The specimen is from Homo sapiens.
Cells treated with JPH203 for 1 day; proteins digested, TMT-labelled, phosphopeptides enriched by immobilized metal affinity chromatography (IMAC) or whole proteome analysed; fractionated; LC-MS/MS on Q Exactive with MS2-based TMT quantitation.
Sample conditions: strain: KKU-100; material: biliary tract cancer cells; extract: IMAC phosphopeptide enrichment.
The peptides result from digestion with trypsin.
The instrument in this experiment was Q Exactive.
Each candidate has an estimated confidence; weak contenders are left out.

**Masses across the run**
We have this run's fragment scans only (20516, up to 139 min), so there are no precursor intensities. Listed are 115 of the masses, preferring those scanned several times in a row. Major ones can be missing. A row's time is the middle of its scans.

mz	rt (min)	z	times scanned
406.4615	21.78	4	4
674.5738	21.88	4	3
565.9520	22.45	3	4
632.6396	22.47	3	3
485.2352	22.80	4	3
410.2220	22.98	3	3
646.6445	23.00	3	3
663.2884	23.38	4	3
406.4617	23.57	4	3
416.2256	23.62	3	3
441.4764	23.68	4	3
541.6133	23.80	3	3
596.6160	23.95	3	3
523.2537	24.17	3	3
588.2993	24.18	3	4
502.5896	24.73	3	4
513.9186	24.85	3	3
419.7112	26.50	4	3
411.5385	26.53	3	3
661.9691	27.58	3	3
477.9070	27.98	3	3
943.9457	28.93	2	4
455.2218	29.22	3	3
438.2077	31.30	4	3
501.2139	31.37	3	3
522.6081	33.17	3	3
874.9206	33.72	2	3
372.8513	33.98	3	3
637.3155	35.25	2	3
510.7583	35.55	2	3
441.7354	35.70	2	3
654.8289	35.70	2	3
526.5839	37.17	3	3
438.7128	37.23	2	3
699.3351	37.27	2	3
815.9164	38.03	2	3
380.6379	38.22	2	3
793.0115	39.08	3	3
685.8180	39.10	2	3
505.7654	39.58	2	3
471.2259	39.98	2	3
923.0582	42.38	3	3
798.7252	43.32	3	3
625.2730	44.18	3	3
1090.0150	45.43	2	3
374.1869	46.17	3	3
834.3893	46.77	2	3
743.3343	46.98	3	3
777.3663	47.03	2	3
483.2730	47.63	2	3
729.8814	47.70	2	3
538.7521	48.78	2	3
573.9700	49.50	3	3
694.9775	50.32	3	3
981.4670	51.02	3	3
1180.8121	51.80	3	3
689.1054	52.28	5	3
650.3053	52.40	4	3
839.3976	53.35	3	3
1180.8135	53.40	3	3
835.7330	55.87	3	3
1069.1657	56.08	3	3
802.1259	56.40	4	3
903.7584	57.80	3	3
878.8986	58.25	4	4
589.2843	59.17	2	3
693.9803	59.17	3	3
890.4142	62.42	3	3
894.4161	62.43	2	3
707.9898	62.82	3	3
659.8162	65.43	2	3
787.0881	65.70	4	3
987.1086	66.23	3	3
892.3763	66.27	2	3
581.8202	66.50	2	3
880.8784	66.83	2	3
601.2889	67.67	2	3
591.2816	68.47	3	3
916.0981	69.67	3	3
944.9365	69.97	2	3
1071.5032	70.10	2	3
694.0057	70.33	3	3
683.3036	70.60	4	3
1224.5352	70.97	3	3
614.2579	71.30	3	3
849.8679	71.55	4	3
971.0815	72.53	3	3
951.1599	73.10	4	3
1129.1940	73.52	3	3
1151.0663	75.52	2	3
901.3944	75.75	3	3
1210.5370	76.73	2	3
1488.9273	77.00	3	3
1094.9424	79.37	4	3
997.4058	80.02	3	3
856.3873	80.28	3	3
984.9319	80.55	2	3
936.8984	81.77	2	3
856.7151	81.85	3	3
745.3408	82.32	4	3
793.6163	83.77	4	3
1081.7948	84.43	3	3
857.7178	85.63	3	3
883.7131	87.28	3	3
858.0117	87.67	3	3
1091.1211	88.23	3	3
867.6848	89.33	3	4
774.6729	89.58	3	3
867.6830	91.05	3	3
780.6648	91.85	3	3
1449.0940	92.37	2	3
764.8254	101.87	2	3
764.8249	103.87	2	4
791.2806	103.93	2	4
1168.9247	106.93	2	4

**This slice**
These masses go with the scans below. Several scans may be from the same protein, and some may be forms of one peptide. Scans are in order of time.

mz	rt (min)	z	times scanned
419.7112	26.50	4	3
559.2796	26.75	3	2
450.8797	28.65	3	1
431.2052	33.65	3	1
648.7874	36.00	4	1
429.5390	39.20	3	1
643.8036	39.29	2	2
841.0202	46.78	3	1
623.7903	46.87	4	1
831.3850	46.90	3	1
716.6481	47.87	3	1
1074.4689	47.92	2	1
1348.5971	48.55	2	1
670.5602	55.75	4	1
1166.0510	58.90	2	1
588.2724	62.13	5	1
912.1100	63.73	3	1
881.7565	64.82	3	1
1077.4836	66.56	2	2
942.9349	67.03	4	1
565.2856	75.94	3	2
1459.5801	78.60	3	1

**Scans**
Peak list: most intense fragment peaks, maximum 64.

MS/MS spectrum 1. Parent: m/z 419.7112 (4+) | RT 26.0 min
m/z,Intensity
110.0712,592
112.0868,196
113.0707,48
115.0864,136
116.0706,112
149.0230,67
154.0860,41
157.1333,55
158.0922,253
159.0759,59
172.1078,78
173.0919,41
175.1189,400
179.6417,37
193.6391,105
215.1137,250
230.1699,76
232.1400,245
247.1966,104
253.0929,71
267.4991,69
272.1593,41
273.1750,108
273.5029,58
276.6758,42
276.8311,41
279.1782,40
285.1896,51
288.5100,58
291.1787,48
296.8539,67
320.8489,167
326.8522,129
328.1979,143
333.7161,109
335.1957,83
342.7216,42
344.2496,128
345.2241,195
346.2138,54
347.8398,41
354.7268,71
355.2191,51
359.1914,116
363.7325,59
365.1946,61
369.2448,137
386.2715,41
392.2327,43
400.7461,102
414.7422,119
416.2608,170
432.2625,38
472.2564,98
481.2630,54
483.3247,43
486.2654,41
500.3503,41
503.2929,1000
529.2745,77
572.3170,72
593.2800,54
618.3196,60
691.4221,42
Peak identities: 175.1189 = y1 +R; 232.1400 = y2 +G; 345.2241 = y3 +I; 416.2608 = y4 +A; 503.2929 = y5 +S; 386.2715 = b1 +[TMT6plex]-R; 193.6391 = b1^2; 483.3247 = b2 +P; 158.0922 = y1-NH3; 215.1137 = y2-NH3; 328.1979 = y3-NH3; 486.2654 = y5-NH3; 276.6758 = b3-H3PO4^2; 354.7268 = b4-H3PO4^2; 159.0759 = SA internal; 253.0929 = HD internal; 272.1593 = SAI internal; 110.0712 = imm(H); 112.0868 = imm(R-NH3); 230.1699 = tag ion
Sequence: [TMT6plex]-RPS[Phospho]RHDNSAIGR via the M+1 peak
P(correct): 0.50
Not ruled out: [TMT6plex]-RPSRHDN[Deamidated]S[Phospho]AIGR (prob. 0.25); [TMT6plex]-RPSRHDNS[Phospho]AIGR via the M+1 peak (prob. 0.20)

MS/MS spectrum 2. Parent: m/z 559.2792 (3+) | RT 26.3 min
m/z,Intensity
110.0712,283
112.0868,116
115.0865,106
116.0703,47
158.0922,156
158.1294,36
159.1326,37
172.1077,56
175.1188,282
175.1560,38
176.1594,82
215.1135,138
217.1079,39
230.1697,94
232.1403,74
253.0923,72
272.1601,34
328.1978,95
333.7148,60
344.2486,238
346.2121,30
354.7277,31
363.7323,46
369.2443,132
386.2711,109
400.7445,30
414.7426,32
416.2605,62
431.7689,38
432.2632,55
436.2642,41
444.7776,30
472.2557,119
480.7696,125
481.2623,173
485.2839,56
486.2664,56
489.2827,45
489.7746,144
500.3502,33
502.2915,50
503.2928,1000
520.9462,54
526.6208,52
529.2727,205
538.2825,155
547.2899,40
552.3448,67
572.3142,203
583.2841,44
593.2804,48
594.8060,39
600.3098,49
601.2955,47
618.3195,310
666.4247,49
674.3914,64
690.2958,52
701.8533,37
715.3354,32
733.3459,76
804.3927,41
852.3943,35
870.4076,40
Peak identities: 175.1188 = y1 +R; 232.1403 = y2 +G; 416.2605 = y4 +AI; 386.2711 = b1 +[TMT6plex]-R; 363.7323 = b4^2 +PSR; 432.2632 = b5^2 +H; 489.7746 = b6^2 +D; 547.2899 = b7^2 +N[Deamidated]; 158.0922 = y1-NH3; 215.1135 = y2-NH3; 328.1978 = y3-NH3; 485.2839 = y5-H3PO4; 600.3098 = y6-H3PO4; 715.3354 = y7-H3PO4; 852.3943 = y8-H3PO4; 552.3448 = b3-H2O; 354.7277 = b4-H2O^2; 480.7696 = b6-H2O^2; 481.2623 = b6-NH3^2; 538.2825 = b7-H2O^2; 526.6208 = precursor-H3PO4^3; 593.2804 = PSRHD internal; 110.0712 = imm(H); 112.0868 = imm(R-NH3); 230.1697 = tag ion
Sequence: [TMT6plex]-RPSRHDN[Deamidated]S[Phospho]AIGR
P(correct): 0.90

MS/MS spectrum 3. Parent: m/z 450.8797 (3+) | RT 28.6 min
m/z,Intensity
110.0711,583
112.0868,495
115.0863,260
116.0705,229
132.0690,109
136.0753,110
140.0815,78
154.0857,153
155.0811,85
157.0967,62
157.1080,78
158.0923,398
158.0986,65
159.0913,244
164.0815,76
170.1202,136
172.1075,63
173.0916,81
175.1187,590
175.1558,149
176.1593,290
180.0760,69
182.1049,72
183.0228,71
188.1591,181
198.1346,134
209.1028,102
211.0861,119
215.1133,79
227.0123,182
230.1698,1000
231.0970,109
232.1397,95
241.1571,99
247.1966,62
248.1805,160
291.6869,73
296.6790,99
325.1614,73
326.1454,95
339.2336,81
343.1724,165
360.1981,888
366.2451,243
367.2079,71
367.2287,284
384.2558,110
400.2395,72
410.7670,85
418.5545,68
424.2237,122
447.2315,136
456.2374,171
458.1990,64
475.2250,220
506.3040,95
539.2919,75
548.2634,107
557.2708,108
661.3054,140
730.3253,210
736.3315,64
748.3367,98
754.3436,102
Peak identities: 175.1187 = y1 +R; 232.1397 = y2 +G; 360.1981 = y3 +Q; 475.2250 = y4 +D; 661.3054 = y5 +W; 367.2287 = b1 +[TMT6plex]-H; 157.1080 = y1-H2O; 158.0923 = y1-NH3; 215.1133 = y2-NH3; 343.1724 = y3-NH3; 458.1990 = y4-NH3; 730.3253 = y6-H3PO4; 506.3040 = b2-NH3; 296.6790 = b3-H3PO4^2; 447.2315 = b5-H3PO4^2; 339.2336 = a1; 110.0711 = imm(H); 112.0868 = imm(R-NH3); 159.0913 = imm(W); 230.1698 = tag ion
Sequence: [TMT6plex]-HRS[Phospho]WDQGR
P(correct): 0.99

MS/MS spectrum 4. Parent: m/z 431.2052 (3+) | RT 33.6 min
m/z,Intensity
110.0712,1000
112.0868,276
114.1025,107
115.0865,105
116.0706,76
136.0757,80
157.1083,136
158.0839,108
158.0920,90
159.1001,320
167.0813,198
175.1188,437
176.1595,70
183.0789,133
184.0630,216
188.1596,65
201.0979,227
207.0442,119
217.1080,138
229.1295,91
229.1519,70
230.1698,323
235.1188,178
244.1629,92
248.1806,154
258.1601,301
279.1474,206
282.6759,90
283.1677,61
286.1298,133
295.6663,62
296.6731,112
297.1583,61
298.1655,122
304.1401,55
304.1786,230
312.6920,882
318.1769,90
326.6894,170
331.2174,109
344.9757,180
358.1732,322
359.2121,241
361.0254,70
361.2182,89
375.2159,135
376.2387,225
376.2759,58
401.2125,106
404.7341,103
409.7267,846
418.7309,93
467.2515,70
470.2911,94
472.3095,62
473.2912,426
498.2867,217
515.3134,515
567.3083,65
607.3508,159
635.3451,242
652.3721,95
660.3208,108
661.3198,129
Peak identities: -
Sequence: unknown

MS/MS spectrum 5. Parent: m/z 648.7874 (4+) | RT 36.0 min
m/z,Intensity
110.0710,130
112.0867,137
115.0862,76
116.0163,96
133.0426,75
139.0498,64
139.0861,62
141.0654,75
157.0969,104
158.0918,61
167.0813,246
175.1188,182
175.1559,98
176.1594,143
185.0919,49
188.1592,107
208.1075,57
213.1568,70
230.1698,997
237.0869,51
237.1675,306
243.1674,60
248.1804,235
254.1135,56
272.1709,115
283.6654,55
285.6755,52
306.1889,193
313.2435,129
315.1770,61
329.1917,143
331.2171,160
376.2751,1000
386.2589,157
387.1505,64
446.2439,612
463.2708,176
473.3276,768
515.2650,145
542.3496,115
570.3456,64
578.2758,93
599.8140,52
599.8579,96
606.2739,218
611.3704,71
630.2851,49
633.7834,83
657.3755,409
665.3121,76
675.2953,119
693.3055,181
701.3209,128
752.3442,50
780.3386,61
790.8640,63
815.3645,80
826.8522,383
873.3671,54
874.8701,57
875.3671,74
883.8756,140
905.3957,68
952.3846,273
Peak identities: 376.2751 = y1 +K[TMT6plex]; 473.3276 = y2 +P; 237.1675 = y2^2; 331.2171 = b1 +[TMT6plex]-T; 446.2439 = b2 +D; 606.2739 = b3 +C[Carbamidomethyl]; 693.3055 = b4 +S; 780.3386 = b5 +S; 952.3846 = b7 +GD; 633.7834 = b10^2 +ASR; 826.8522 = b14^2; 883.8756 = b15^2 +N; 542.3496 = y3-H3PO4; 657.3755 = y4-H3PO4; 329.1917 = y4-H3PO4^2; 675.2953 = b4-H2O; 874.8701 = b15-H2O^2; 875.3671 = b15-NH3^2; 578.2758 = a3; 665.3121 = a4; 752.3442 = a5; 157.0969 = PS-CO internal; 167.0813 = PS-H2O internal; 185.0919 = PS internal; 315.1770 = ASR internal; 387.1505 = PSSD internal; 112.0867 = imm(R-NH3); 133.0426 = imm(C(cam)); 230.1698 = tag ion
Sequence: [TMT6plex]-TDC[Carbamidomethyl]SSGDASRPSSDNADS[Phospho]PK[TMT6plex]
P(correct): 0.99

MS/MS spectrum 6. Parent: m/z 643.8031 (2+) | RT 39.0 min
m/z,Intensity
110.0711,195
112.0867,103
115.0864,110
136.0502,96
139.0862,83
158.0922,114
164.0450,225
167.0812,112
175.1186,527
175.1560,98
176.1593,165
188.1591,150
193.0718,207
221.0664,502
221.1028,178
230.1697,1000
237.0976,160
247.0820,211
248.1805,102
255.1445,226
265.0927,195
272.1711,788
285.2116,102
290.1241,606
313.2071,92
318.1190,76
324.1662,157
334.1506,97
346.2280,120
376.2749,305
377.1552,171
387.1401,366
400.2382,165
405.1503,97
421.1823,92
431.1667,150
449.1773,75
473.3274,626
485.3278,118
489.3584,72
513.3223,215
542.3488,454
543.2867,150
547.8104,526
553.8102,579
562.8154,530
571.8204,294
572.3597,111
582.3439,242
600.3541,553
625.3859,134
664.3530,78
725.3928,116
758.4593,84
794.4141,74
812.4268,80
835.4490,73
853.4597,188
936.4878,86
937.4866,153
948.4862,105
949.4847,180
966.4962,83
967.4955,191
Peak identities: 175.1186 = y1 +R; 272.1711 = y2 +P; 664.3530 = b4; 158.0922 = y1-NH3; 255.1445 = y2-NH3; 725.3928 = y7-H3PO4; 812.4268 = y8-H3PO4; 400.2382 = b2-CH4SO; 513.3223 = b3-CH4SO; 600.3541 = b4-CH4SO; 112.0867 = imm(R-NH3); 230.1697 = tag ion
Sequence: [TMT6plex]-M[Oxidation]SLSPSS[Phospho]PR
P(correct): 0.50
Not ruled out: [TMT6plex]-M[Oxidation]SLS[Phospho]PSSPR (prob. 0.35); [TMT6plex]-M[Oxidation]SLSPS[Phospho]SPR (prob. 0.05)
The doubt is over which residue is modified.

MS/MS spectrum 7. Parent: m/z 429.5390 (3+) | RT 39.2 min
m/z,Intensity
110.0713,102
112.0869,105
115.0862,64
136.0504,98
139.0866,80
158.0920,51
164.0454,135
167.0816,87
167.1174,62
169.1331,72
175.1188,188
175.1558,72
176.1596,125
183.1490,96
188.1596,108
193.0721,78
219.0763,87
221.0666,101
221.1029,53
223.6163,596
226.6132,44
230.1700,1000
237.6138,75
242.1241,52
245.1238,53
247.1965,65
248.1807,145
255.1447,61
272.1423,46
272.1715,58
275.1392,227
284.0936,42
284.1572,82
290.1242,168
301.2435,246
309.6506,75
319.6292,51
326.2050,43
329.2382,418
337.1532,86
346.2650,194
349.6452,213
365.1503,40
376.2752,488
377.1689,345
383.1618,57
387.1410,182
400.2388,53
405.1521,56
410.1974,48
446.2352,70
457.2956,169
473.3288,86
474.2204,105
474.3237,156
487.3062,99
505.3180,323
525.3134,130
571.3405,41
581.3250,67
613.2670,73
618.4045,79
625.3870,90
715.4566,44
Peak identities: 175.1188 = y1 +R; 272.1715 = y2 +P; 446.2352 = y4 +SS; 158.0920 = y1-NH3; 255.1447 = y2-NH3; 400.2388 = b2-CH4SO; 112.0869 = imm(R-NH3); 230.1700 = tag ion
Sequence: [TMT6plex]-M[Oxidation]SLS[Phospho]PSSPR
P(correct): 0.75
Not ruled out: [TMT6plex]-M[Oxidation]S[Phospho]LSPSSPR (prob. 0.10)
The doubt is over which residue is modified.

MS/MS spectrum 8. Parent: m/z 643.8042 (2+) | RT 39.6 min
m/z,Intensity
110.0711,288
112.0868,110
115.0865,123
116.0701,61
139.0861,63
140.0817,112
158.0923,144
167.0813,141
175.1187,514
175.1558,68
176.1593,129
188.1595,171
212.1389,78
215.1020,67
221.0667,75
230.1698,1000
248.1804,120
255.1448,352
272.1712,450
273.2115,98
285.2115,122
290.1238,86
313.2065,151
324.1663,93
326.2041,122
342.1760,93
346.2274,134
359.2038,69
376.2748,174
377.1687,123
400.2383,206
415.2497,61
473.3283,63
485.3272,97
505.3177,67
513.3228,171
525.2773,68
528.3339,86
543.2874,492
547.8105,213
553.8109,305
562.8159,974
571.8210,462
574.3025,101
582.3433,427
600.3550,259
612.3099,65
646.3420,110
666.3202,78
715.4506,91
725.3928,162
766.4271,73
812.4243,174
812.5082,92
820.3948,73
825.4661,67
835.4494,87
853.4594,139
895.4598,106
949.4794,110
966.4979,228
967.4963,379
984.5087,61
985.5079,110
Peak identities: 175.1187 = y1 +R; 272.1712 = y2 +P; 359.2038 = y3 +S; 543.2874 = y5 +PS; 158.0923 = y1-NH3; 255.1448 = y2-NH3; 342.1760 = y3-NH3; 525.2773 = y5-H2O; 612.3099 = y6-H3PO4; 725.3928 = y7-H3PO4; 812.4243 = y8-H3PO4; 400.2383 = b2-CH4SO; 513.3228 = b3-CH4SO; 646.3420 = b4-H3PO4; 112.0868 = imm(R-NH3); 230.1698 = tag ion
Sequence: [TMT6plex]-M[Oxidation]SLS[Phospho]PSSPR
P(correct): 0.98

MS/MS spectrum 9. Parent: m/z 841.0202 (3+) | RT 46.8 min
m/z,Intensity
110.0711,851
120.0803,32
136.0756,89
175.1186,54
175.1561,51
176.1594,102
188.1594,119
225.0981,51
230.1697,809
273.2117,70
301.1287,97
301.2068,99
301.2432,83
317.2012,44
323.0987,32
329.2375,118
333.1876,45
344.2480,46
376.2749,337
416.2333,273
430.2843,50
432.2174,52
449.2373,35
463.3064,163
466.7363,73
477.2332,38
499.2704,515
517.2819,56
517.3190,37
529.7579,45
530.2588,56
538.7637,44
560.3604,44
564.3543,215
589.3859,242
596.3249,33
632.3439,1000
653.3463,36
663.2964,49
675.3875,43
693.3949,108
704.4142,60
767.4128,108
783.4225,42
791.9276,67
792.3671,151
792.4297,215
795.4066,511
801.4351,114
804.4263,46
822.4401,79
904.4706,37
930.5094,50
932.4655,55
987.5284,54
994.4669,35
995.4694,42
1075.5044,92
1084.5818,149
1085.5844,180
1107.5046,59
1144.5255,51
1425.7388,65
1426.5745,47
Peak identities: 376.2749 = y1 +K[TMT6plex]; 463.3064 = y2 +S; 564.3543 = y3 +T; 693.3949 = y4 +E; 822.4401 = y5 +E; 329.2375 = b1 +[TMT6plex]-V; 430.2843 = b2 +T; 517.3190 = b3 +S; 632.3439 = b4 +D; 795.4066 = b5 +Y; 932.4655 = b6 +H; 466.7363 = b6^2; 675.3875 = y4-H2O; 804.4263 = y5-H2O; 529.7579 = b8-H3PO4^2; 301.2432 = a1; 767.4128 = a5; 904.4706 = a6; 301.1287 = YH internal; 110.0711 = imm(H); 136.0756 = imm(Y); 230.1697 = tag ion; 530.2588 = b8-H3PO4^2 13C
Sequence: [TMT6plex]-VTSDYHS[Phospho]GSSSS[Phospho]DEETSK[TMT6plex]
P(correct): 0.15
Not ruled out: [TMT6plex]-VTSDYHS[Phospho]GSSS[Phospho]SDEETSK[TMT6plex] (prob. 0.15); [TMT6plex]-VTSDYHS[Phospho]GSS[Phospho]SSDEETSK[TMT6plex] (prob. 0.15); [TMT6plex]-VTSDYHS[Phospho]GS[Phospho]SSSDEETSK[TMT6plex] (prob. 0.15)
The doubt is over which residue is modified.

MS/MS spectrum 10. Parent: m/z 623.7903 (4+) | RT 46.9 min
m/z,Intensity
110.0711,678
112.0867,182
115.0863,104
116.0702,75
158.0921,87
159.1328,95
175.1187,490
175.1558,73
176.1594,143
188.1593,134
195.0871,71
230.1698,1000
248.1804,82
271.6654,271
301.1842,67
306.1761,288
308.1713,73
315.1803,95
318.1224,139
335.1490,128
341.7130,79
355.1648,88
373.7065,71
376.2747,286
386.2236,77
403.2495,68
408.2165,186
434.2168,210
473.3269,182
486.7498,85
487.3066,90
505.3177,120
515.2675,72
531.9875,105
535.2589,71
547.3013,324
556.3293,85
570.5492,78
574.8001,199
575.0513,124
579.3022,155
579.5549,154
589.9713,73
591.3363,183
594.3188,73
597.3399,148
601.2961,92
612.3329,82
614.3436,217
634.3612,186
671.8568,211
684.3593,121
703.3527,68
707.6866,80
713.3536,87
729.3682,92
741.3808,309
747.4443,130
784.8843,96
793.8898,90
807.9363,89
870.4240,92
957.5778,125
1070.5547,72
Peak identities: 175.1187 = y1 +R; 335.1490 = y2 +C[Carbamidomethyl]; 434.2168 = y3 +V; 547.3013 = y4 +L; 684.3593 = y5 +H; 741.3808 = y6 +G; 870.4240 = y7 +E; 614.3436 = y8^2 +K[TMT6plex]; 671.8568 = y9^2 +D; 729.3682 = y10^2 +D; 793.8898 = y11^2 +E; 158.0921 = y1-NH3; 318.1224 = y2-NH3; 784.8843 = y11-H2O^2; 386.2236 = b2-H3PO4; 271.6654 = b3-H3PO4^2; 355.1648 = b4-H3PO4^2; 308.1713 = GHL internal; 110.0711 = imm(H); 112.0867 = imm(R-NH3); 230.1698 = tag ion
Sequence: [TMT6plex]-SS[Phospho]RS[Phospho]VEDDK[TMT6plex]EGHLVC[Carbamidomethyl]R
P(correct): 0.50
Not ruled out: [TMT6plex]-S[Phospho]SRS[Phospho]VEDDK[TMT6plex]EGHLVC[Carbamidomethyl]R (prob. 0.50)
The doubt is over which residue is modified.

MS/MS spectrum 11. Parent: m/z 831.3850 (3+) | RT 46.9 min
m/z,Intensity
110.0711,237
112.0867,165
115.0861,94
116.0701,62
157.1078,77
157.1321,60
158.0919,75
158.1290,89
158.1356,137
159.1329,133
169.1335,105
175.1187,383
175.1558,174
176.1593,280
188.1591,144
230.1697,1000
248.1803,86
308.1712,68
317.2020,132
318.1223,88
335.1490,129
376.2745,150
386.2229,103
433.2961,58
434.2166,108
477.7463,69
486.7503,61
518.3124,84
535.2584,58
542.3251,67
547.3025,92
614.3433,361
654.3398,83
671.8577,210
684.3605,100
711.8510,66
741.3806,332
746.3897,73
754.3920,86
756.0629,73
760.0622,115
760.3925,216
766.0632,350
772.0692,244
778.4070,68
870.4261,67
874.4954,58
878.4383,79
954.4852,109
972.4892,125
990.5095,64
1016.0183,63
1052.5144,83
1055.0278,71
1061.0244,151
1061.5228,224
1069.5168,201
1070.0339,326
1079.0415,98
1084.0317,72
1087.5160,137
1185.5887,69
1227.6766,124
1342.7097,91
Peak identities: 175.1187 = y1 +R; 335.1490 = y2 +C[Carbamidomethyl]; 434.2166 = y3 +V; 547.3025 = y4 +L; 684.3605 = y5 +H; 741.3806 = y6 +G; 870.4261 = y7 +E; 1227.6766 = y8 +K[TMT6plex]; 614.3433 = y8^2; 1342.7097 = y9 +D; 671.8577 = y9^2; 317.2020 = b1 +[TMT6plex]-S; 157.1078 = y1-H2O; 158.0919 = y1-NH3; 318.1223 = y2-NH3; 386.2229 = b2-H3PO4; 542.3251 = b3-H3PO4; 308.1712 = GHL internal; 110.0711 = imm(H); 112.0867 = imm(R-NH3); 230.1697 = tag ion
Sequence: [TMT6plex]-SS[Phospho]RS[Phospho]VEDDK[TMT6plex]EGHLVC[Carbamidomethyl]R
P(correct): 0.95

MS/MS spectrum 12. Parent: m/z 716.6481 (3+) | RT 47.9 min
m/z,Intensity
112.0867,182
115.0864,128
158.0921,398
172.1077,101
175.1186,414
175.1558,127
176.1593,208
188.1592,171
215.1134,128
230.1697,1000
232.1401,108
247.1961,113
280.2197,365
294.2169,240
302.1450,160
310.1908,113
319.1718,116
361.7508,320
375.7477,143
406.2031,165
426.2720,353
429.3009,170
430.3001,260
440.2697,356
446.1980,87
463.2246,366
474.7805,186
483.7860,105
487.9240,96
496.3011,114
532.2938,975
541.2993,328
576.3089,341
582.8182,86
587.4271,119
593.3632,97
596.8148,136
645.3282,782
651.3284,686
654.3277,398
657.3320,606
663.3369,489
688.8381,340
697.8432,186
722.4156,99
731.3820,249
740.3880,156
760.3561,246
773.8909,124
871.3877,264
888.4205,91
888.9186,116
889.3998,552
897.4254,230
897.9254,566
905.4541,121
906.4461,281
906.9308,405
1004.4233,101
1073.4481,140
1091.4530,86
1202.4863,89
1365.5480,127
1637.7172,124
Peak identities: 175.1186 = y1 +R; 232.1401 = y2 +G; 319.1718 = y3 +S; 406.2031 = y4 +S; 463.2246 = y5 +G; 576.3089 = y6 +L; 587.4271 = b1 +[TMT6plex]-K[TMT6plex]; 294.2169 = b1^2; 375.7477 = b2^2 +Y; 440.2697 = b3^2 +E; 158.0921 = y1-NH3; 215.1134 = y2-NH3; 302.1450 = y3-NH3; 446.1980 = y5-NH3; 645.3282 = y7-H3PO4; 760.3561 = y8-H3PO4; 889.3998 = y9-H3PO4; 1004.4233 = y10-H3PO4; 474.7805 = b4-H3PO4^2; 532.2938 = b5-H3PO4^2; 596.8148 = b6-H3PO4^2; 654.3277 = b7-H3PO4^2; 112.0867 = imm(R-NH3); 230.1697 = tag ion
Sequence: [TMT6plex]-K[TMT6plex]YES[Phospho]DEDS[Phospho]LGSSGR
P(correct): 0.99

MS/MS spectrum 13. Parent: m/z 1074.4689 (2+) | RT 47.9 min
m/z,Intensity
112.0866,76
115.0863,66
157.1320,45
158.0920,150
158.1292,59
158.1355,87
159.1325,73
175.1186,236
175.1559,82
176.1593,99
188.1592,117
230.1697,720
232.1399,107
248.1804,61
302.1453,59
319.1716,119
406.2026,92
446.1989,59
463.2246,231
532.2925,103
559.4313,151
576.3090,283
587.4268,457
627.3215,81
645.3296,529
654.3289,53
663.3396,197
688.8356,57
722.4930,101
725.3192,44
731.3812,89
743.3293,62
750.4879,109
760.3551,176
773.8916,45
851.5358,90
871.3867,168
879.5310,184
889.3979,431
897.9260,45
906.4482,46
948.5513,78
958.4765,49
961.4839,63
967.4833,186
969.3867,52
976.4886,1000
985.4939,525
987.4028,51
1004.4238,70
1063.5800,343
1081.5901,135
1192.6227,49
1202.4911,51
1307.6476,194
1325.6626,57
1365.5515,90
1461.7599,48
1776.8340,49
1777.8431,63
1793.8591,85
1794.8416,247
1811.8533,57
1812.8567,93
The same neutral mass as scan 12, at another charge and at about the same time. Recurring here: that scan's b1, y1, y2, y3, y4, y5 and y6.
Peak identities: 175.1186 = y1 +R; 232.1399 = y2 +G; 319.1716 = y3 +S; 406.2026 = y4 +S; 463.2246 = y5 +G; 576.3090 = y6 +L; 587.4268 = b1 +[TMT6plex]-K[TMT6plex]; 750.4879 = b2 +Y; 879.5310 = b3 +E; 987.4028 = b13^2; 158.0920 = y1-NH3; 302.1453 = y3-NH3; 446.1989 = y5-NH3; 645.3296 = y7-H3PO4; 760.3551 = y8-H3PO4; 889.3979 = y9-H3PO4; 1004.4238 = y10-H3PO4; 948.5513 = b4-H3PO4; 1063.5800 = b5-H3PO4; 1192.6227 = b6-H3PO4; 1307.6476 = b7-H3PO4; 654.3289 = b7-H3PO4^2; 559.4313 = a1; 722.4930 = a2; 851.5358 = a3; 112.0866 = imm(R-NH3); 230.1697 = tag ion
Sequence: [TMT6plex]-K[TMT6plex]YES[Phospho]DEDS[Phospho]LGSSGR
P(correct): 0.99

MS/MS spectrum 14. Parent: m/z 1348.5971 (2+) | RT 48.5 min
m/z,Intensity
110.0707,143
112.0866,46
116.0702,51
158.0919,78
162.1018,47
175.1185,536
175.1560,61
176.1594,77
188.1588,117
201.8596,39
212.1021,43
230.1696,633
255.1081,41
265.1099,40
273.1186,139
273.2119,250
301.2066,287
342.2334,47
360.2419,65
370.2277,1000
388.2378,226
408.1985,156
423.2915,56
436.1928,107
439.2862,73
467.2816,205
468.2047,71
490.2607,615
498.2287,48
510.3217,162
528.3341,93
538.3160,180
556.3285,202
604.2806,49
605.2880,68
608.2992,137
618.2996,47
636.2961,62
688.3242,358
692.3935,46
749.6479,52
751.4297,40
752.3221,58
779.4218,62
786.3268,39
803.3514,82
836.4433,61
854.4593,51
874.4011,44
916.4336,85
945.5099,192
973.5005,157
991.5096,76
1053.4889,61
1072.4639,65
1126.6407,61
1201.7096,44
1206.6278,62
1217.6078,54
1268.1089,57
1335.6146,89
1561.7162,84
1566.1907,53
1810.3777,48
Peak identities: 175.1185 = y1 +R; 490.2607 = y4 +SLD; 301.2066 = b1 +[TMT6plex]-A; 468.2047 = b2 +S[Phospho]; 636.2961 = b4 +PA; 158.0919 = y1-NH3; 273.1186 = y2-NH3; 370.2277 = b2-H3PO4; 467.2816 = b3-H3PO4; 538.3160 = b4-H3PO4; 692.3935 = b6-H3PO4; 779.4218 = b7-H3PO4; 836.4433 = b8-H3PO4; 973.5005 = b9-H3PO4; 273.2119 = a1; 608.2992 = a4; 212.1021 = GPG internal; 436.1928 = PGSGH internal; 110.0707 = imm(H); 112.0866 = imm(R-NH3); 230.1696 = tag ion
Sequence: [TMT6plex]-AS[Phospho]PAPGSGHPEGPGAHLDM[Oxidation]NSLDR via the M+1 peak
P(correct): 0.85

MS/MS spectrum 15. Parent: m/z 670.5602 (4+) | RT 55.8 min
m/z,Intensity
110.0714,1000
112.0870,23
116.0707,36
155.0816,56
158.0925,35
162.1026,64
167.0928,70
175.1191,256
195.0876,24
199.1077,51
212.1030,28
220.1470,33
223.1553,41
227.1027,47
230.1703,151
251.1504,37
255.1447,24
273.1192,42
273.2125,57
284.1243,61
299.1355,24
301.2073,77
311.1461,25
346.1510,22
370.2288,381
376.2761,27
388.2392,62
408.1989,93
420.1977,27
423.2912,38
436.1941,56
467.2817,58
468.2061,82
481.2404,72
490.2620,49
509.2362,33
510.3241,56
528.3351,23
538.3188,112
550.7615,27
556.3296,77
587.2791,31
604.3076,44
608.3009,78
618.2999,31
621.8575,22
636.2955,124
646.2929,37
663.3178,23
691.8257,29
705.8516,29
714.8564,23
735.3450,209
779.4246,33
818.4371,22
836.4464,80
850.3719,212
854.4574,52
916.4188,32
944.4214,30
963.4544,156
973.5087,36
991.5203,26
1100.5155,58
Peak identities: 175.1191 = y1 +R; 490.2620 = y4 +SLD; 604.3076 = y5 +N; 735.3450 = y6 +M; 850.3719 = y7 +D; 963.4544 = y8 +L; 1100.5155 = y9 +H; 550.7615 = y9^2; 663.3178 = y12^2 +PGA; 691.8257 = y13^2 +G; 301.2073 = b1 +[TMT6plex]-A; 468.2061 = b2 +S[Phospho]; 636.2955 = b4 +PA; 158.0925 = y1-NH3; 273.1192 = y2-NH3; 587.2791 = y5-NH3; 370.2288 = b2-H3PO4; 467.2817 = b3-H3PO4; 538.3188 = b4-H3PO4; 779.4246 = b7-H3PO4; 836.4464 = b8-H3PO4; 916.4188 = b8-H2O; 973.5087 = b9-H3PO4; 705.8516 = b14-H3PO4^2; 273.2125 = a1; 608.3009 = a4; 155.0816 = PG internal; 167.0928 = GH-CO internal; 195.0876 = GH internal; 199.1077 = PE-CO internal; 212.1030 = GPG internal; 223.1553 = HL-CO internal; 227.1027 = PE internal; 251.1504 = HL internal; 284.1243 = PEG internal; 299.1355 = PGSG internal; 436.1941 = PGSGH internal; 509.2362 = PEGPGA internal; 110.0714 = imm(H); 112.0870 = imm(R-NH3); 230.1703 = tag ion
Sequence: [TMT6plex]-AS[Phospho]PAPGSGHPEGPGAHLDMNSLDR
P(correct): 0.99

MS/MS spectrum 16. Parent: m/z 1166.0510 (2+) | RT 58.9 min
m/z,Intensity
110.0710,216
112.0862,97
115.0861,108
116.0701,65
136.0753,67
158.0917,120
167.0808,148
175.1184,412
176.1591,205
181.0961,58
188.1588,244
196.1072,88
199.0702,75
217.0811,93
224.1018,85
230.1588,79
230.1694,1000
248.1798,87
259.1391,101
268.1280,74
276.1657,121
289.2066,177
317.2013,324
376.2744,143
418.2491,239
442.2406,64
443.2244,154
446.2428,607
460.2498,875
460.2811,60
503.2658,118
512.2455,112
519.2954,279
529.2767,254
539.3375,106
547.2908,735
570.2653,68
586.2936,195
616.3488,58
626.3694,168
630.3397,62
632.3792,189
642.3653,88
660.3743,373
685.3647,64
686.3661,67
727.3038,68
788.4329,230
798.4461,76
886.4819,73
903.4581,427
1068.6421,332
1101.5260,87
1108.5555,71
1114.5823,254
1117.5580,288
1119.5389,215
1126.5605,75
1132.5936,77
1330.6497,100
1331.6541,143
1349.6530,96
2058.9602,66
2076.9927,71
Peak identities: 175.1184 = y1 +R; 276.1657 = y2 +T; 460.2498 = y4 +PS; 317.2013 = b1 +[TMT6plex]-S; 446.2428 = b2 +E; 547.2908 = b3 +T; 660.3743 = b4 +I; 788.4329 = b5 +Q; 903.4581 = b6 +D; 1119.5389 = b8 +TD; 158.0917 = y1-NH3; 259.1391 = y2-NH3; 442.2406 = y4-H2O; 443.2244 = y4-NH3; 586.2936 = y6-H3PO4; 685.3647 = y7-H3PO4; 798.4461 = y8-H3PO4; 1114.5823 = y11-H3PO4; 529.2767 = b3-H2O; 642.3653 = b4-H2O; 1101.5260 = b8-H2O; 289.2066 = a1; 418.2491 = a2; 519.2954 = a3; 632.3792 = a4; 199.0702 = DT-H2O internal; 217.0811 = DT internal; 112.0862 = imm(R-NH3); 230.1694 = tag ion
Sequence: [TMT6plex]-SETIQDTDTQSLVGS[Phospho]PSTR
P(correct): 0.99

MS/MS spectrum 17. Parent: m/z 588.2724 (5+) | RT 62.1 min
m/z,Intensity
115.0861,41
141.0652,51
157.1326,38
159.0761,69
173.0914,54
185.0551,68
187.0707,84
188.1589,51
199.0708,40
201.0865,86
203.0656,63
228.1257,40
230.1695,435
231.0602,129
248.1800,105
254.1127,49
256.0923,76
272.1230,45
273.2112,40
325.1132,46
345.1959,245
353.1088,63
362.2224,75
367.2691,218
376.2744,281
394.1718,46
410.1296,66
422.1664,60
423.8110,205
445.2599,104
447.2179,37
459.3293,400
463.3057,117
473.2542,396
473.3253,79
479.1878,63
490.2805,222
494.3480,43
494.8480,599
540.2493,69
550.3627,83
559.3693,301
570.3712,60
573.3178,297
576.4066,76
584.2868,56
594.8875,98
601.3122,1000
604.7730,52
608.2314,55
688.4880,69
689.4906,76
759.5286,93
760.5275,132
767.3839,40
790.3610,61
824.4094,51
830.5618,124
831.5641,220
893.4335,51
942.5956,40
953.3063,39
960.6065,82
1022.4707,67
Peak identities: 376.2744 = y1 +K[TMT6plex]; 367.2691 = y2^2 +K[TMT6plex]; 423.8110 = y3^2 +L; 459.3293 = y4^2 +A; 494.8480 = y5^2 +A; 559.3693 = y6^2 +E; 594.8875 = y7^2 +A; 345.1959 = b1 +[TMT6plex]-D; 473.2542 = b2 +Q; 601.3122 = b3 +Q; 550.3627 = y6-H2O^2; 584.2868 = b3-NH3; 767.3839 = b5-H3PO4; 824.4094 = b6-H3PO4; 445.2599 = a2; 573.3178 = a3; 159.0761 = EG-CO internal; 173.0914 = AE-CO internal; 187.0707 = EG internal; 201.0865 = AE internal; 203.0656 = DD-CO internal; 231.0602 = DD internal; 254.1127 = AEA-H2O internal; 272.1230 = AEA internal; 230.1695 = tag ion
Sequence: [TMT6plex]-DQQPS[Phospho]GS[Phospho]EGEDDDAEAALK[TMT6plex]K[TMT6plex]
P(correct): 0.99

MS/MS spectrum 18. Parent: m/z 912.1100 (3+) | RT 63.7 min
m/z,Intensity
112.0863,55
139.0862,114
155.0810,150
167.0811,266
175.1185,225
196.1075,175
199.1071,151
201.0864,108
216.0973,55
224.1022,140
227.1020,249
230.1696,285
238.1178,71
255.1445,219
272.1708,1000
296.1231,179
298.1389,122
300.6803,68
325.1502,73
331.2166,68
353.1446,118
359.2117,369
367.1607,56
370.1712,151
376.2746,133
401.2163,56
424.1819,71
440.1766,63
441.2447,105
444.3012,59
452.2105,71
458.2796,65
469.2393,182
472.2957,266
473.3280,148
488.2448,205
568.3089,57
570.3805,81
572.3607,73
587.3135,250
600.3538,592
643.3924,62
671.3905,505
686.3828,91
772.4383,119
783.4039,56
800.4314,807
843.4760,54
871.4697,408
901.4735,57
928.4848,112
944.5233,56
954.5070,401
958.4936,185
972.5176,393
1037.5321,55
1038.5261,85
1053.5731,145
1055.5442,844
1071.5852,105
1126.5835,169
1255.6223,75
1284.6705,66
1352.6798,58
Peak identities: 175.1185 = y1 +R; 272.1708 = y2 +P; 401.2163 = y3 +E; 488.2448 = y4 +S; 587.3135 = y5 +V; 686.3828 = y6 +V; 901.4735 = y8 +TN; 958.4936 = y9 +G; 1055.5442 = y10 +P; 1126.5835 = y11 +A; 1255.6223 = y12 +E; 1352.6798 = y13 +P; 359.2117 = b1 +[TMT6plex]-E; 472.2957 = b2 +L; 600.3538 = b3 +Q; 671.3905 = b4 +A; 800.4314 = b5 +E; 871.4697 = b6 +A; 972.5176 = b7 +T; 1071.5852 = b8 +V; 255.1445 = y2-NH3; 1037.5321 = y10-H2O; 1038.5261 = y10-NH3; 783.4039 = b5-NH3; 954.5070 = b7-H2O; 1053.5731 = b8-H2O; 1284.6705 = b11-H3PO4; 331.2166 = a1; 444.3012 = a2; 572.3607 = a3; 643.3924 = a4; 772.4383 = a5; 843.4760 = a6; 944.5233 = a7; 155.0810 = PG internal; 199.1071 = PE-CO internal; 201.0864 = AE internal; 216.0973 = TN internal; 227.1020 = PE internal; 298.1389 = PEA internal; 370.1712 = PGTN internal; 452.2105 = PEAPG internal; 469.2393 = PGTNV internal; 568.3089 = PGTNVV internal; 112.0863 = imm(R-NH3); 230.1696 = tag ion
Sequence: [TMT6plex]-ELQAEATVSGS[Phospho]PEAPGTNVVSEPR
P(correct): 0.80
Not ruled out: [TMT6plex]-ELQAEATVS[Phospho]GSPEAPGTNVVSEPR (prob. 0.20)
The doubt is over which residue is modified.

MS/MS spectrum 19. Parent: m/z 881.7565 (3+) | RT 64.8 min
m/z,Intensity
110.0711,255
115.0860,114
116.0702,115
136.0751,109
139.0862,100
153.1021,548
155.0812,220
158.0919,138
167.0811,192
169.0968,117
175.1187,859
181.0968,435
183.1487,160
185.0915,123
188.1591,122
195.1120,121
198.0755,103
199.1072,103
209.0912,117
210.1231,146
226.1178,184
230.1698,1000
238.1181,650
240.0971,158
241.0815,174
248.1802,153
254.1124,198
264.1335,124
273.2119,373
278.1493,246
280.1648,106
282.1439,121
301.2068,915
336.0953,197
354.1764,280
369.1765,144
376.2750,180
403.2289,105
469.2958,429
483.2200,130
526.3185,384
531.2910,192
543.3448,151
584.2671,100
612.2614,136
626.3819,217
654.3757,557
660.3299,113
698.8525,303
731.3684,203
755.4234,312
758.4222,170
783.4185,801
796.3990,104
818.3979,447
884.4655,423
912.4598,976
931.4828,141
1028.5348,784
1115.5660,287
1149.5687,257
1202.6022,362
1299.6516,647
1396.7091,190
Peak identities: 175.1187 = y1 +R; 403.2289 = y3 +LD; 531.2910 = y4 +Q; 660.3299 = y5 +E; 731.3684 = y6 +A; 818.3979 = y7 +S; 931.4828 = y8 +L; 1028.5348 = y9 +P; 1115.5660 = y10 +S; 1202.6022 = y11 +S; 1299.6516 = y12 +P; 1396.7091 = y13 +P; 698.8525 = y13^2; 301.2068 = b1 +[TMT6plex]-A; 469.2958 = b3 +PA; 526.3185 = b4 +G; 654.3757 = b5 +Q; 783.4185 = b6 +E; 912.4598 = b7 +E; 158.0919 = y1-NH3; 1149.5687 = b10-H3PO4; 273.2119 = a1; 626.3819 = a5; 755.4234 = a6; 884.4655 = a7; 155.0812 = PG internal; 167.0811 = PS-H2O internal; 169.0968 = PA internal; 185.0915 = PS internal; 195.1120 = PP internal; 226.1178 = PAG internal; 264.1335 = PPS-H2O internal; 282.1439 = PPS internal; 336.0953 = PGT[Phospho] internal; 354.1764 = PAGQ internal; 369.1765 = PPSS internal; 483.2200 = PAGQE internal; 612.2614 = PAGQEE internal; 230.1698 = tag ion
Sequence: [TMT6plex]-APAGQEEPGT[Phospho]PPSSPLSAEQLDR
P(correct): 0.99

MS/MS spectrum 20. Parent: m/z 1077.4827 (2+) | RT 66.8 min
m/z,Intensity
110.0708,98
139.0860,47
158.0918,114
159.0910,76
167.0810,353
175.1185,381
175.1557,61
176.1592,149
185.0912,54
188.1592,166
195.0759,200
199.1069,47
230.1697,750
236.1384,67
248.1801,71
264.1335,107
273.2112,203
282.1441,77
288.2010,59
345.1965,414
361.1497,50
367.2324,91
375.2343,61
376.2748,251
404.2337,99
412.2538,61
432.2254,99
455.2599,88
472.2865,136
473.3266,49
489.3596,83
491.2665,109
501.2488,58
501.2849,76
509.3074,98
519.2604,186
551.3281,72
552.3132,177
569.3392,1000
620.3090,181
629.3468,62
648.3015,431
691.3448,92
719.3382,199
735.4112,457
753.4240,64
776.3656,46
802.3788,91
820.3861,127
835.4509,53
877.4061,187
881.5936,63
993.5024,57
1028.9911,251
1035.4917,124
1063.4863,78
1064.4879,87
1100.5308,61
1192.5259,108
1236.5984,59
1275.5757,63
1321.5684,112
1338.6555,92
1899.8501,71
Peak identities: 175.1185 = y1 +R; 288.2010 = y2 +I; 375.2343 = y3 +S; 472.2865 = y4 +P; 569.3392 = y5 +P; 345.1965 = b1 +[TMT6plex]-D; 432.2254 = b2 +S; 519.2604 = b3 +S; 648.3015 = b4 +E; 719.3382 = b5 +A; 820.3861 = b6 +T; 877.4061 = b7 +G; 1063.4863 = b8 +W; 1192.5259 = b9 +E; 1321.5684 = b10 +E; 158.0918 = y1-NH3; 455.2599 = y4-NH3; 551.3281 = y5-H2O; 552.3132 = y5-NH3; 735.4112 = y7-H3PO4; 993.5024 = y9-H3PO4; 1236.5984 = y11-H3PO4; 501.2488 = b3-H2O; 802.3788 = b6-H2O; 404.2337 = a2; 491.2665 = a3; 620.3090 = a4; 691.3448 = a5; 1035.4917 = a8; 167.0810 = PS-H2O internal; 185.0912 = PS internal; 264.1335 = PPS-H2O internal; 282.1441 = PPS internal; 159.0910 = imm(W); 230.1697 = tag ion; 1064.4879 = b8 13C
Sequence: [TMT6plex]-DSSEATGWEEPS[Phospho]PPSIR
P(correct): 0.99

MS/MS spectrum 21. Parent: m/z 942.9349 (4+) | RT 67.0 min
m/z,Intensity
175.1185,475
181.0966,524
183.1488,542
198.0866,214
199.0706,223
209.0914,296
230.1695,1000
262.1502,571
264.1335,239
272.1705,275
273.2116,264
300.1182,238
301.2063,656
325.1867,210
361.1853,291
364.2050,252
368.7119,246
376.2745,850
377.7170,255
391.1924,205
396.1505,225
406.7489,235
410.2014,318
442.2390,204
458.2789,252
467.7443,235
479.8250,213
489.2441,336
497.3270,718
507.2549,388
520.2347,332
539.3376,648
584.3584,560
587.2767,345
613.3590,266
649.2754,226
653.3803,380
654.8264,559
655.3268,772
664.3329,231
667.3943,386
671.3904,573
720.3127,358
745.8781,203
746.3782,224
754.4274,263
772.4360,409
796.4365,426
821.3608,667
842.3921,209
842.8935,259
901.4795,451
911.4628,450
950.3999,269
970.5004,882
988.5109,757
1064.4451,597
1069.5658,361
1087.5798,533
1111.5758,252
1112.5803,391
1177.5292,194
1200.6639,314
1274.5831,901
Peak identities: 175.1185 = y1 +R; 262.1502 = y2 +S; 391.1924 = y3 +E; 520.2347 = y4 +E; 649.2754 = y5 +E; 720.3127 = y6 +A; 821.3608 = y7 +T; 950.3999 = y8 +E; 1064.4451 = y9 +N; 1177.5292 = y10 +L; 1274.5831 = y11 +P; 842.3921 = y15^2; 301.2063 = b1 +[TMT6plex]-A; 497.3270 = b3 +PV; 584.3584 = b4 +S; 671.3904 = b5 +S; 772.4360 = b6 +T; 901.4795 = b7 +E; 988.5109 = b8 +S; 1087.5798 = b9 +V; 1200.6639 = b10 +I; 653.3803 = b5-H2O; 754.4274 = b6-H2O; 970.5004 = b8-H2O; 1069.5658 = b9-H2O; 273.2116 = a1; 325.1867 = PLN internal; 410.2014 = PPSQ internal; 507.2549 = PPPSQ internal; 230.1695 = tag ion; 842.8935 = y15^2 13C
Sequence: [TMT6plex]-APVSSTESVIQSNT[Phospho]PT[Phospho]PPPSQPLNETAEEESR
P(correct): 0.50
Not ruled out: [TMT6plex]-APVSSTESVIQS[Phospho]NT[Phospho]PTPPPSQPLNETAEEESR (prob. 0.20); [TMT6plex]-APVSSTESVIQS[Phospho]NTPT[Phospho]PPPSQPLNETAEEESR (prob. 0.20)
The doubt is over which residue is modified.

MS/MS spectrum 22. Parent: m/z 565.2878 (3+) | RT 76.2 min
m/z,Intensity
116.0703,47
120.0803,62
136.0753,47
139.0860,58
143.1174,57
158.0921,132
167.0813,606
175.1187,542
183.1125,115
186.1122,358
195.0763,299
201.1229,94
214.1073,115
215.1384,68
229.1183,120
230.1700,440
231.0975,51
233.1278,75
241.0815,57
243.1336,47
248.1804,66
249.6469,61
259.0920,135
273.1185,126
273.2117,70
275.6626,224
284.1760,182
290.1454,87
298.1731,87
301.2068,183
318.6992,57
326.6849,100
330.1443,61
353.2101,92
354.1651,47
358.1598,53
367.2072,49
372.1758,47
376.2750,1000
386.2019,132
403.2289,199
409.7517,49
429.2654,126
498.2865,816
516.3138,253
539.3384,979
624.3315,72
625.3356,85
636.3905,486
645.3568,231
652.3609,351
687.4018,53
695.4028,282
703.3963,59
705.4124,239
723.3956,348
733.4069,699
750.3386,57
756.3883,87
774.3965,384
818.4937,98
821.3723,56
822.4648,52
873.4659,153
Peak identities: 175.1187 = y1 +R; 290.1454 = y2 +D; 403.2289 = y3 +L; 516.3138 = y4 +I; 645.3568 = y5 +E; 774.3965 = y6 +E; 873.4659 = y7 +V; 301.2068 = b1 +[TMT6plex]-A; 429.2654 = b2 +Q; 750.3386 = b5 +S[Phospho]PG; 821.3723 = b6 +A; 158.0921 = y1-NH3; 273.1185 = y2-NH3; 386.2019 = y3-NH3; 756.3883 = y6-H2O; 498.2865 = b3-H3PO4; 652.3609 = b5-H3PO4; 723.3956 = b6-H3PO4; 822.4648 = b7-H3PO4; 273.2117 = a1; 354.1651 = EEI-H2O internal; 358.1598 = VEE internal; 372.1758 = EEI internal; 230.1700 = tag ion
Sequence: [TMT6plex]-AQS[Phospho]PGAVEEILDR
P(correct): 0.90

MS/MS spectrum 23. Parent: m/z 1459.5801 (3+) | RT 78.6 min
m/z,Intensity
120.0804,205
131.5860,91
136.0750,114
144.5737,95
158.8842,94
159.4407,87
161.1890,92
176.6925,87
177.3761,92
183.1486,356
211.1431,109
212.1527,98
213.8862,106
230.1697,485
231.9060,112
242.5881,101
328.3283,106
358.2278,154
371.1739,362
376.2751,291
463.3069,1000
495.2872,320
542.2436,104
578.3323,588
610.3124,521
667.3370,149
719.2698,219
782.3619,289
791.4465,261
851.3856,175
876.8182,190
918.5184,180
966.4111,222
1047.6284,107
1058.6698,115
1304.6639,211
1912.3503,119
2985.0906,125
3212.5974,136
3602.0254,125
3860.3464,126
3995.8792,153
Peak identities: 376.2751 = y1 +K[TMT6plex]; 463.3069 = y2 +S; 578.3323 = y3 +N[Deamidated]; 791.4465 = y5 +NV; 1304.6639 = y10; 358.2278 = b2 +[TMT6plex]-AG; 495.2872 = b3 +H; 610.3124 = b4 +D; 667.3370 = b5 +G; 782.3619 = b6 +D; 851.3856 = b7-H3PO4; 966.4111 = b8-H3PO4; 183.1486 = PI-CO internal; 211.1431 = PI internal; 371.1739 = IC[Carbamidomethyl]P internal; 542.2436 = PITDD internal; 120.0804 = imm(F); 136.0750 = imm(Y); 230.1697 = tag ion
Sequence: [TMT6plex]-AGHDGDS[Phospho]DGDS[Phospho]DDEEGYFIC[Carbamidomethyl]PITDDPSSNQNVN[Deamidated]SK[TMT6plex]
P(correct): 0.90

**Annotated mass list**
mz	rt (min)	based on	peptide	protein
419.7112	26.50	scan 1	[TMT6plex]-RPS[Phospho]RHDNSAIGR via the M+1 peak (modification uncertain)	ARHGEF12
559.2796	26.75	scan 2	[TMT6plex]-RPSRHDN[Deamidated]S[Phospho]AIGR	ARHGEF12
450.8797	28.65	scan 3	[TMT6plex]-HRS[Phospho]WDQGR	ZRSR2P1
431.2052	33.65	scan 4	unknown	-
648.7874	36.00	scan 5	[TMT6plex]-TDC[Carbamidomethyl]SSGDASRPSSDNADS[Phospho]PK[TMT6plex]	ARHGEF12
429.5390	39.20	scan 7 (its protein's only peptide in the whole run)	[TMT6plex]-M[Oxidation]SLS[Phospho]PSSPR (site uncertain)	ANKLE2 (rests on one peptide)
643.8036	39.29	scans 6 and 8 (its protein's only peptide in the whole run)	[TMT6plex]-M[Oxidation]SLS[Phospho]PSSPR	ANKLE2 (rests on one peptide)
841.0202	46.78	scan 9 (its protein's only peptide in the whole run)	[TMT6plex]-VTSDYHS[Phospho]GSSSS[Phospho]DEETSK[TMT6plex] (only a guess)	BTG3, if the peptide is right (rests on one peptide)
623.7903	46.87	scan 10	[TMT6plex]-SS[Phospho]RS[Phospho]VEDDK[TMT6plex]EGHLVC[Carbamidomethyl]R (site uncertain)	CLK3
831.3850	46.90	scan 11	[TMT6plex]-SS[Phospho]RS[Phospho]VEDDK[TMT6plex]EGHLVC[Carbamidomethyl]R	CLK3
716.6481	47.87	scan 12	[TMT6plex]-K[TMT6plex]YES[Phospho]DEDS[Phospho]LGSSGR	EEF2K
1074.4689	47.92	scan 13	[TMT6plex]-K[TMT6plex]YES[Phospho]DEDS[Phospho]LGSSGR	EEF2K
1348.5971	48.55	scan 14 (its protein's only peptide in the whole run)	[TMT6plex]-AS[Phospho]PAPGSGHPEGPGAHLDM[Oxidation]NSLDR via the M+1 peak	TOMM70 (rests on one peptide)
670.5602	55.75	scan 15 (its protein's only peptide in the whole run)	[TMT6plex]-AS[Phospho]PAPGSGHPEGPGAHLDMNSLDR	TOMM70 (rests on one peptide)
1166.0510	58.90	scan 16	[TMT6plex]-SETIQDTDTQSLVGS[Phospho]PSTR	ARHGEF12
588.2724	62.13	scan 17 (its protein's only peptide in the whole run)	[TMT6plex]-DQQPS[Phospho]GS[Phospho]EGEDDDAEAALK[TMT6plex]K[TMT6plex]	THUMPD1 (rests on one peptide)
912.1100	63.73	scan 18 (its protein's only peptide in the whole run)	[TMT6plex]-ELQAEATVSGS[Phospho]PEAPGTNVVSEPR (site uncertain)	UBXN6 (rests on one peptide)
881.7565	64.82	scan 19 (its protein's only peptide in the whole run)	[TMT6plex]-APAGQEEPGT[Phospho]PPSSPLSAEQLDR	UNG (rests on one peptide)
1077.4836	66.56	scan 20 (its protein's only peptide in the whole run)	[TMT6plex]-DSSEATGWEEPS[Phospho]PPSIR	TNRC6C (rests on one peptide)
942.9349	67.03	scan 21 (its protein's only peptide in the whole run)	[TMT6plex]-APVSSTESVIQSNT[Phospho]PT[Phospho]PPPSQPLNETAEEESR (site uncertain)	EML4 (rests on one peptide)
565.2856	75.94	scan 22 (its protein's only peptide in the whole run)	[TMT6plex]-AQS[Phospho]PGAVEEILDR	BET1L (rests on one peptide)
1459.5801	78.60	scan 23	[TMT6plex]-AGHDGDS[Phospho]DGDS[Phospho]DDEEGYFIC[Carbamidomethyl]PITDDPSSNQNVN[Deamidated]SK[TMT6plex]	EEF2K

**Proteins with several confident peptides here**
- Scans 1, 2, 5 and 16: 3 peptides of Rho guanine nucleotide exchange factor 12 (ARHGEF12, Q9NZN5). These scans cover residues 292-311, 327-345 and 606-617 of its 1544 residues.
- Scans 12, 13 and 23: 2 peptides of Eukaryotic elongation factor 2 kinase (EEF2K, O00418). These scans cover residues 21-55 and 467-480 of its 725 residues.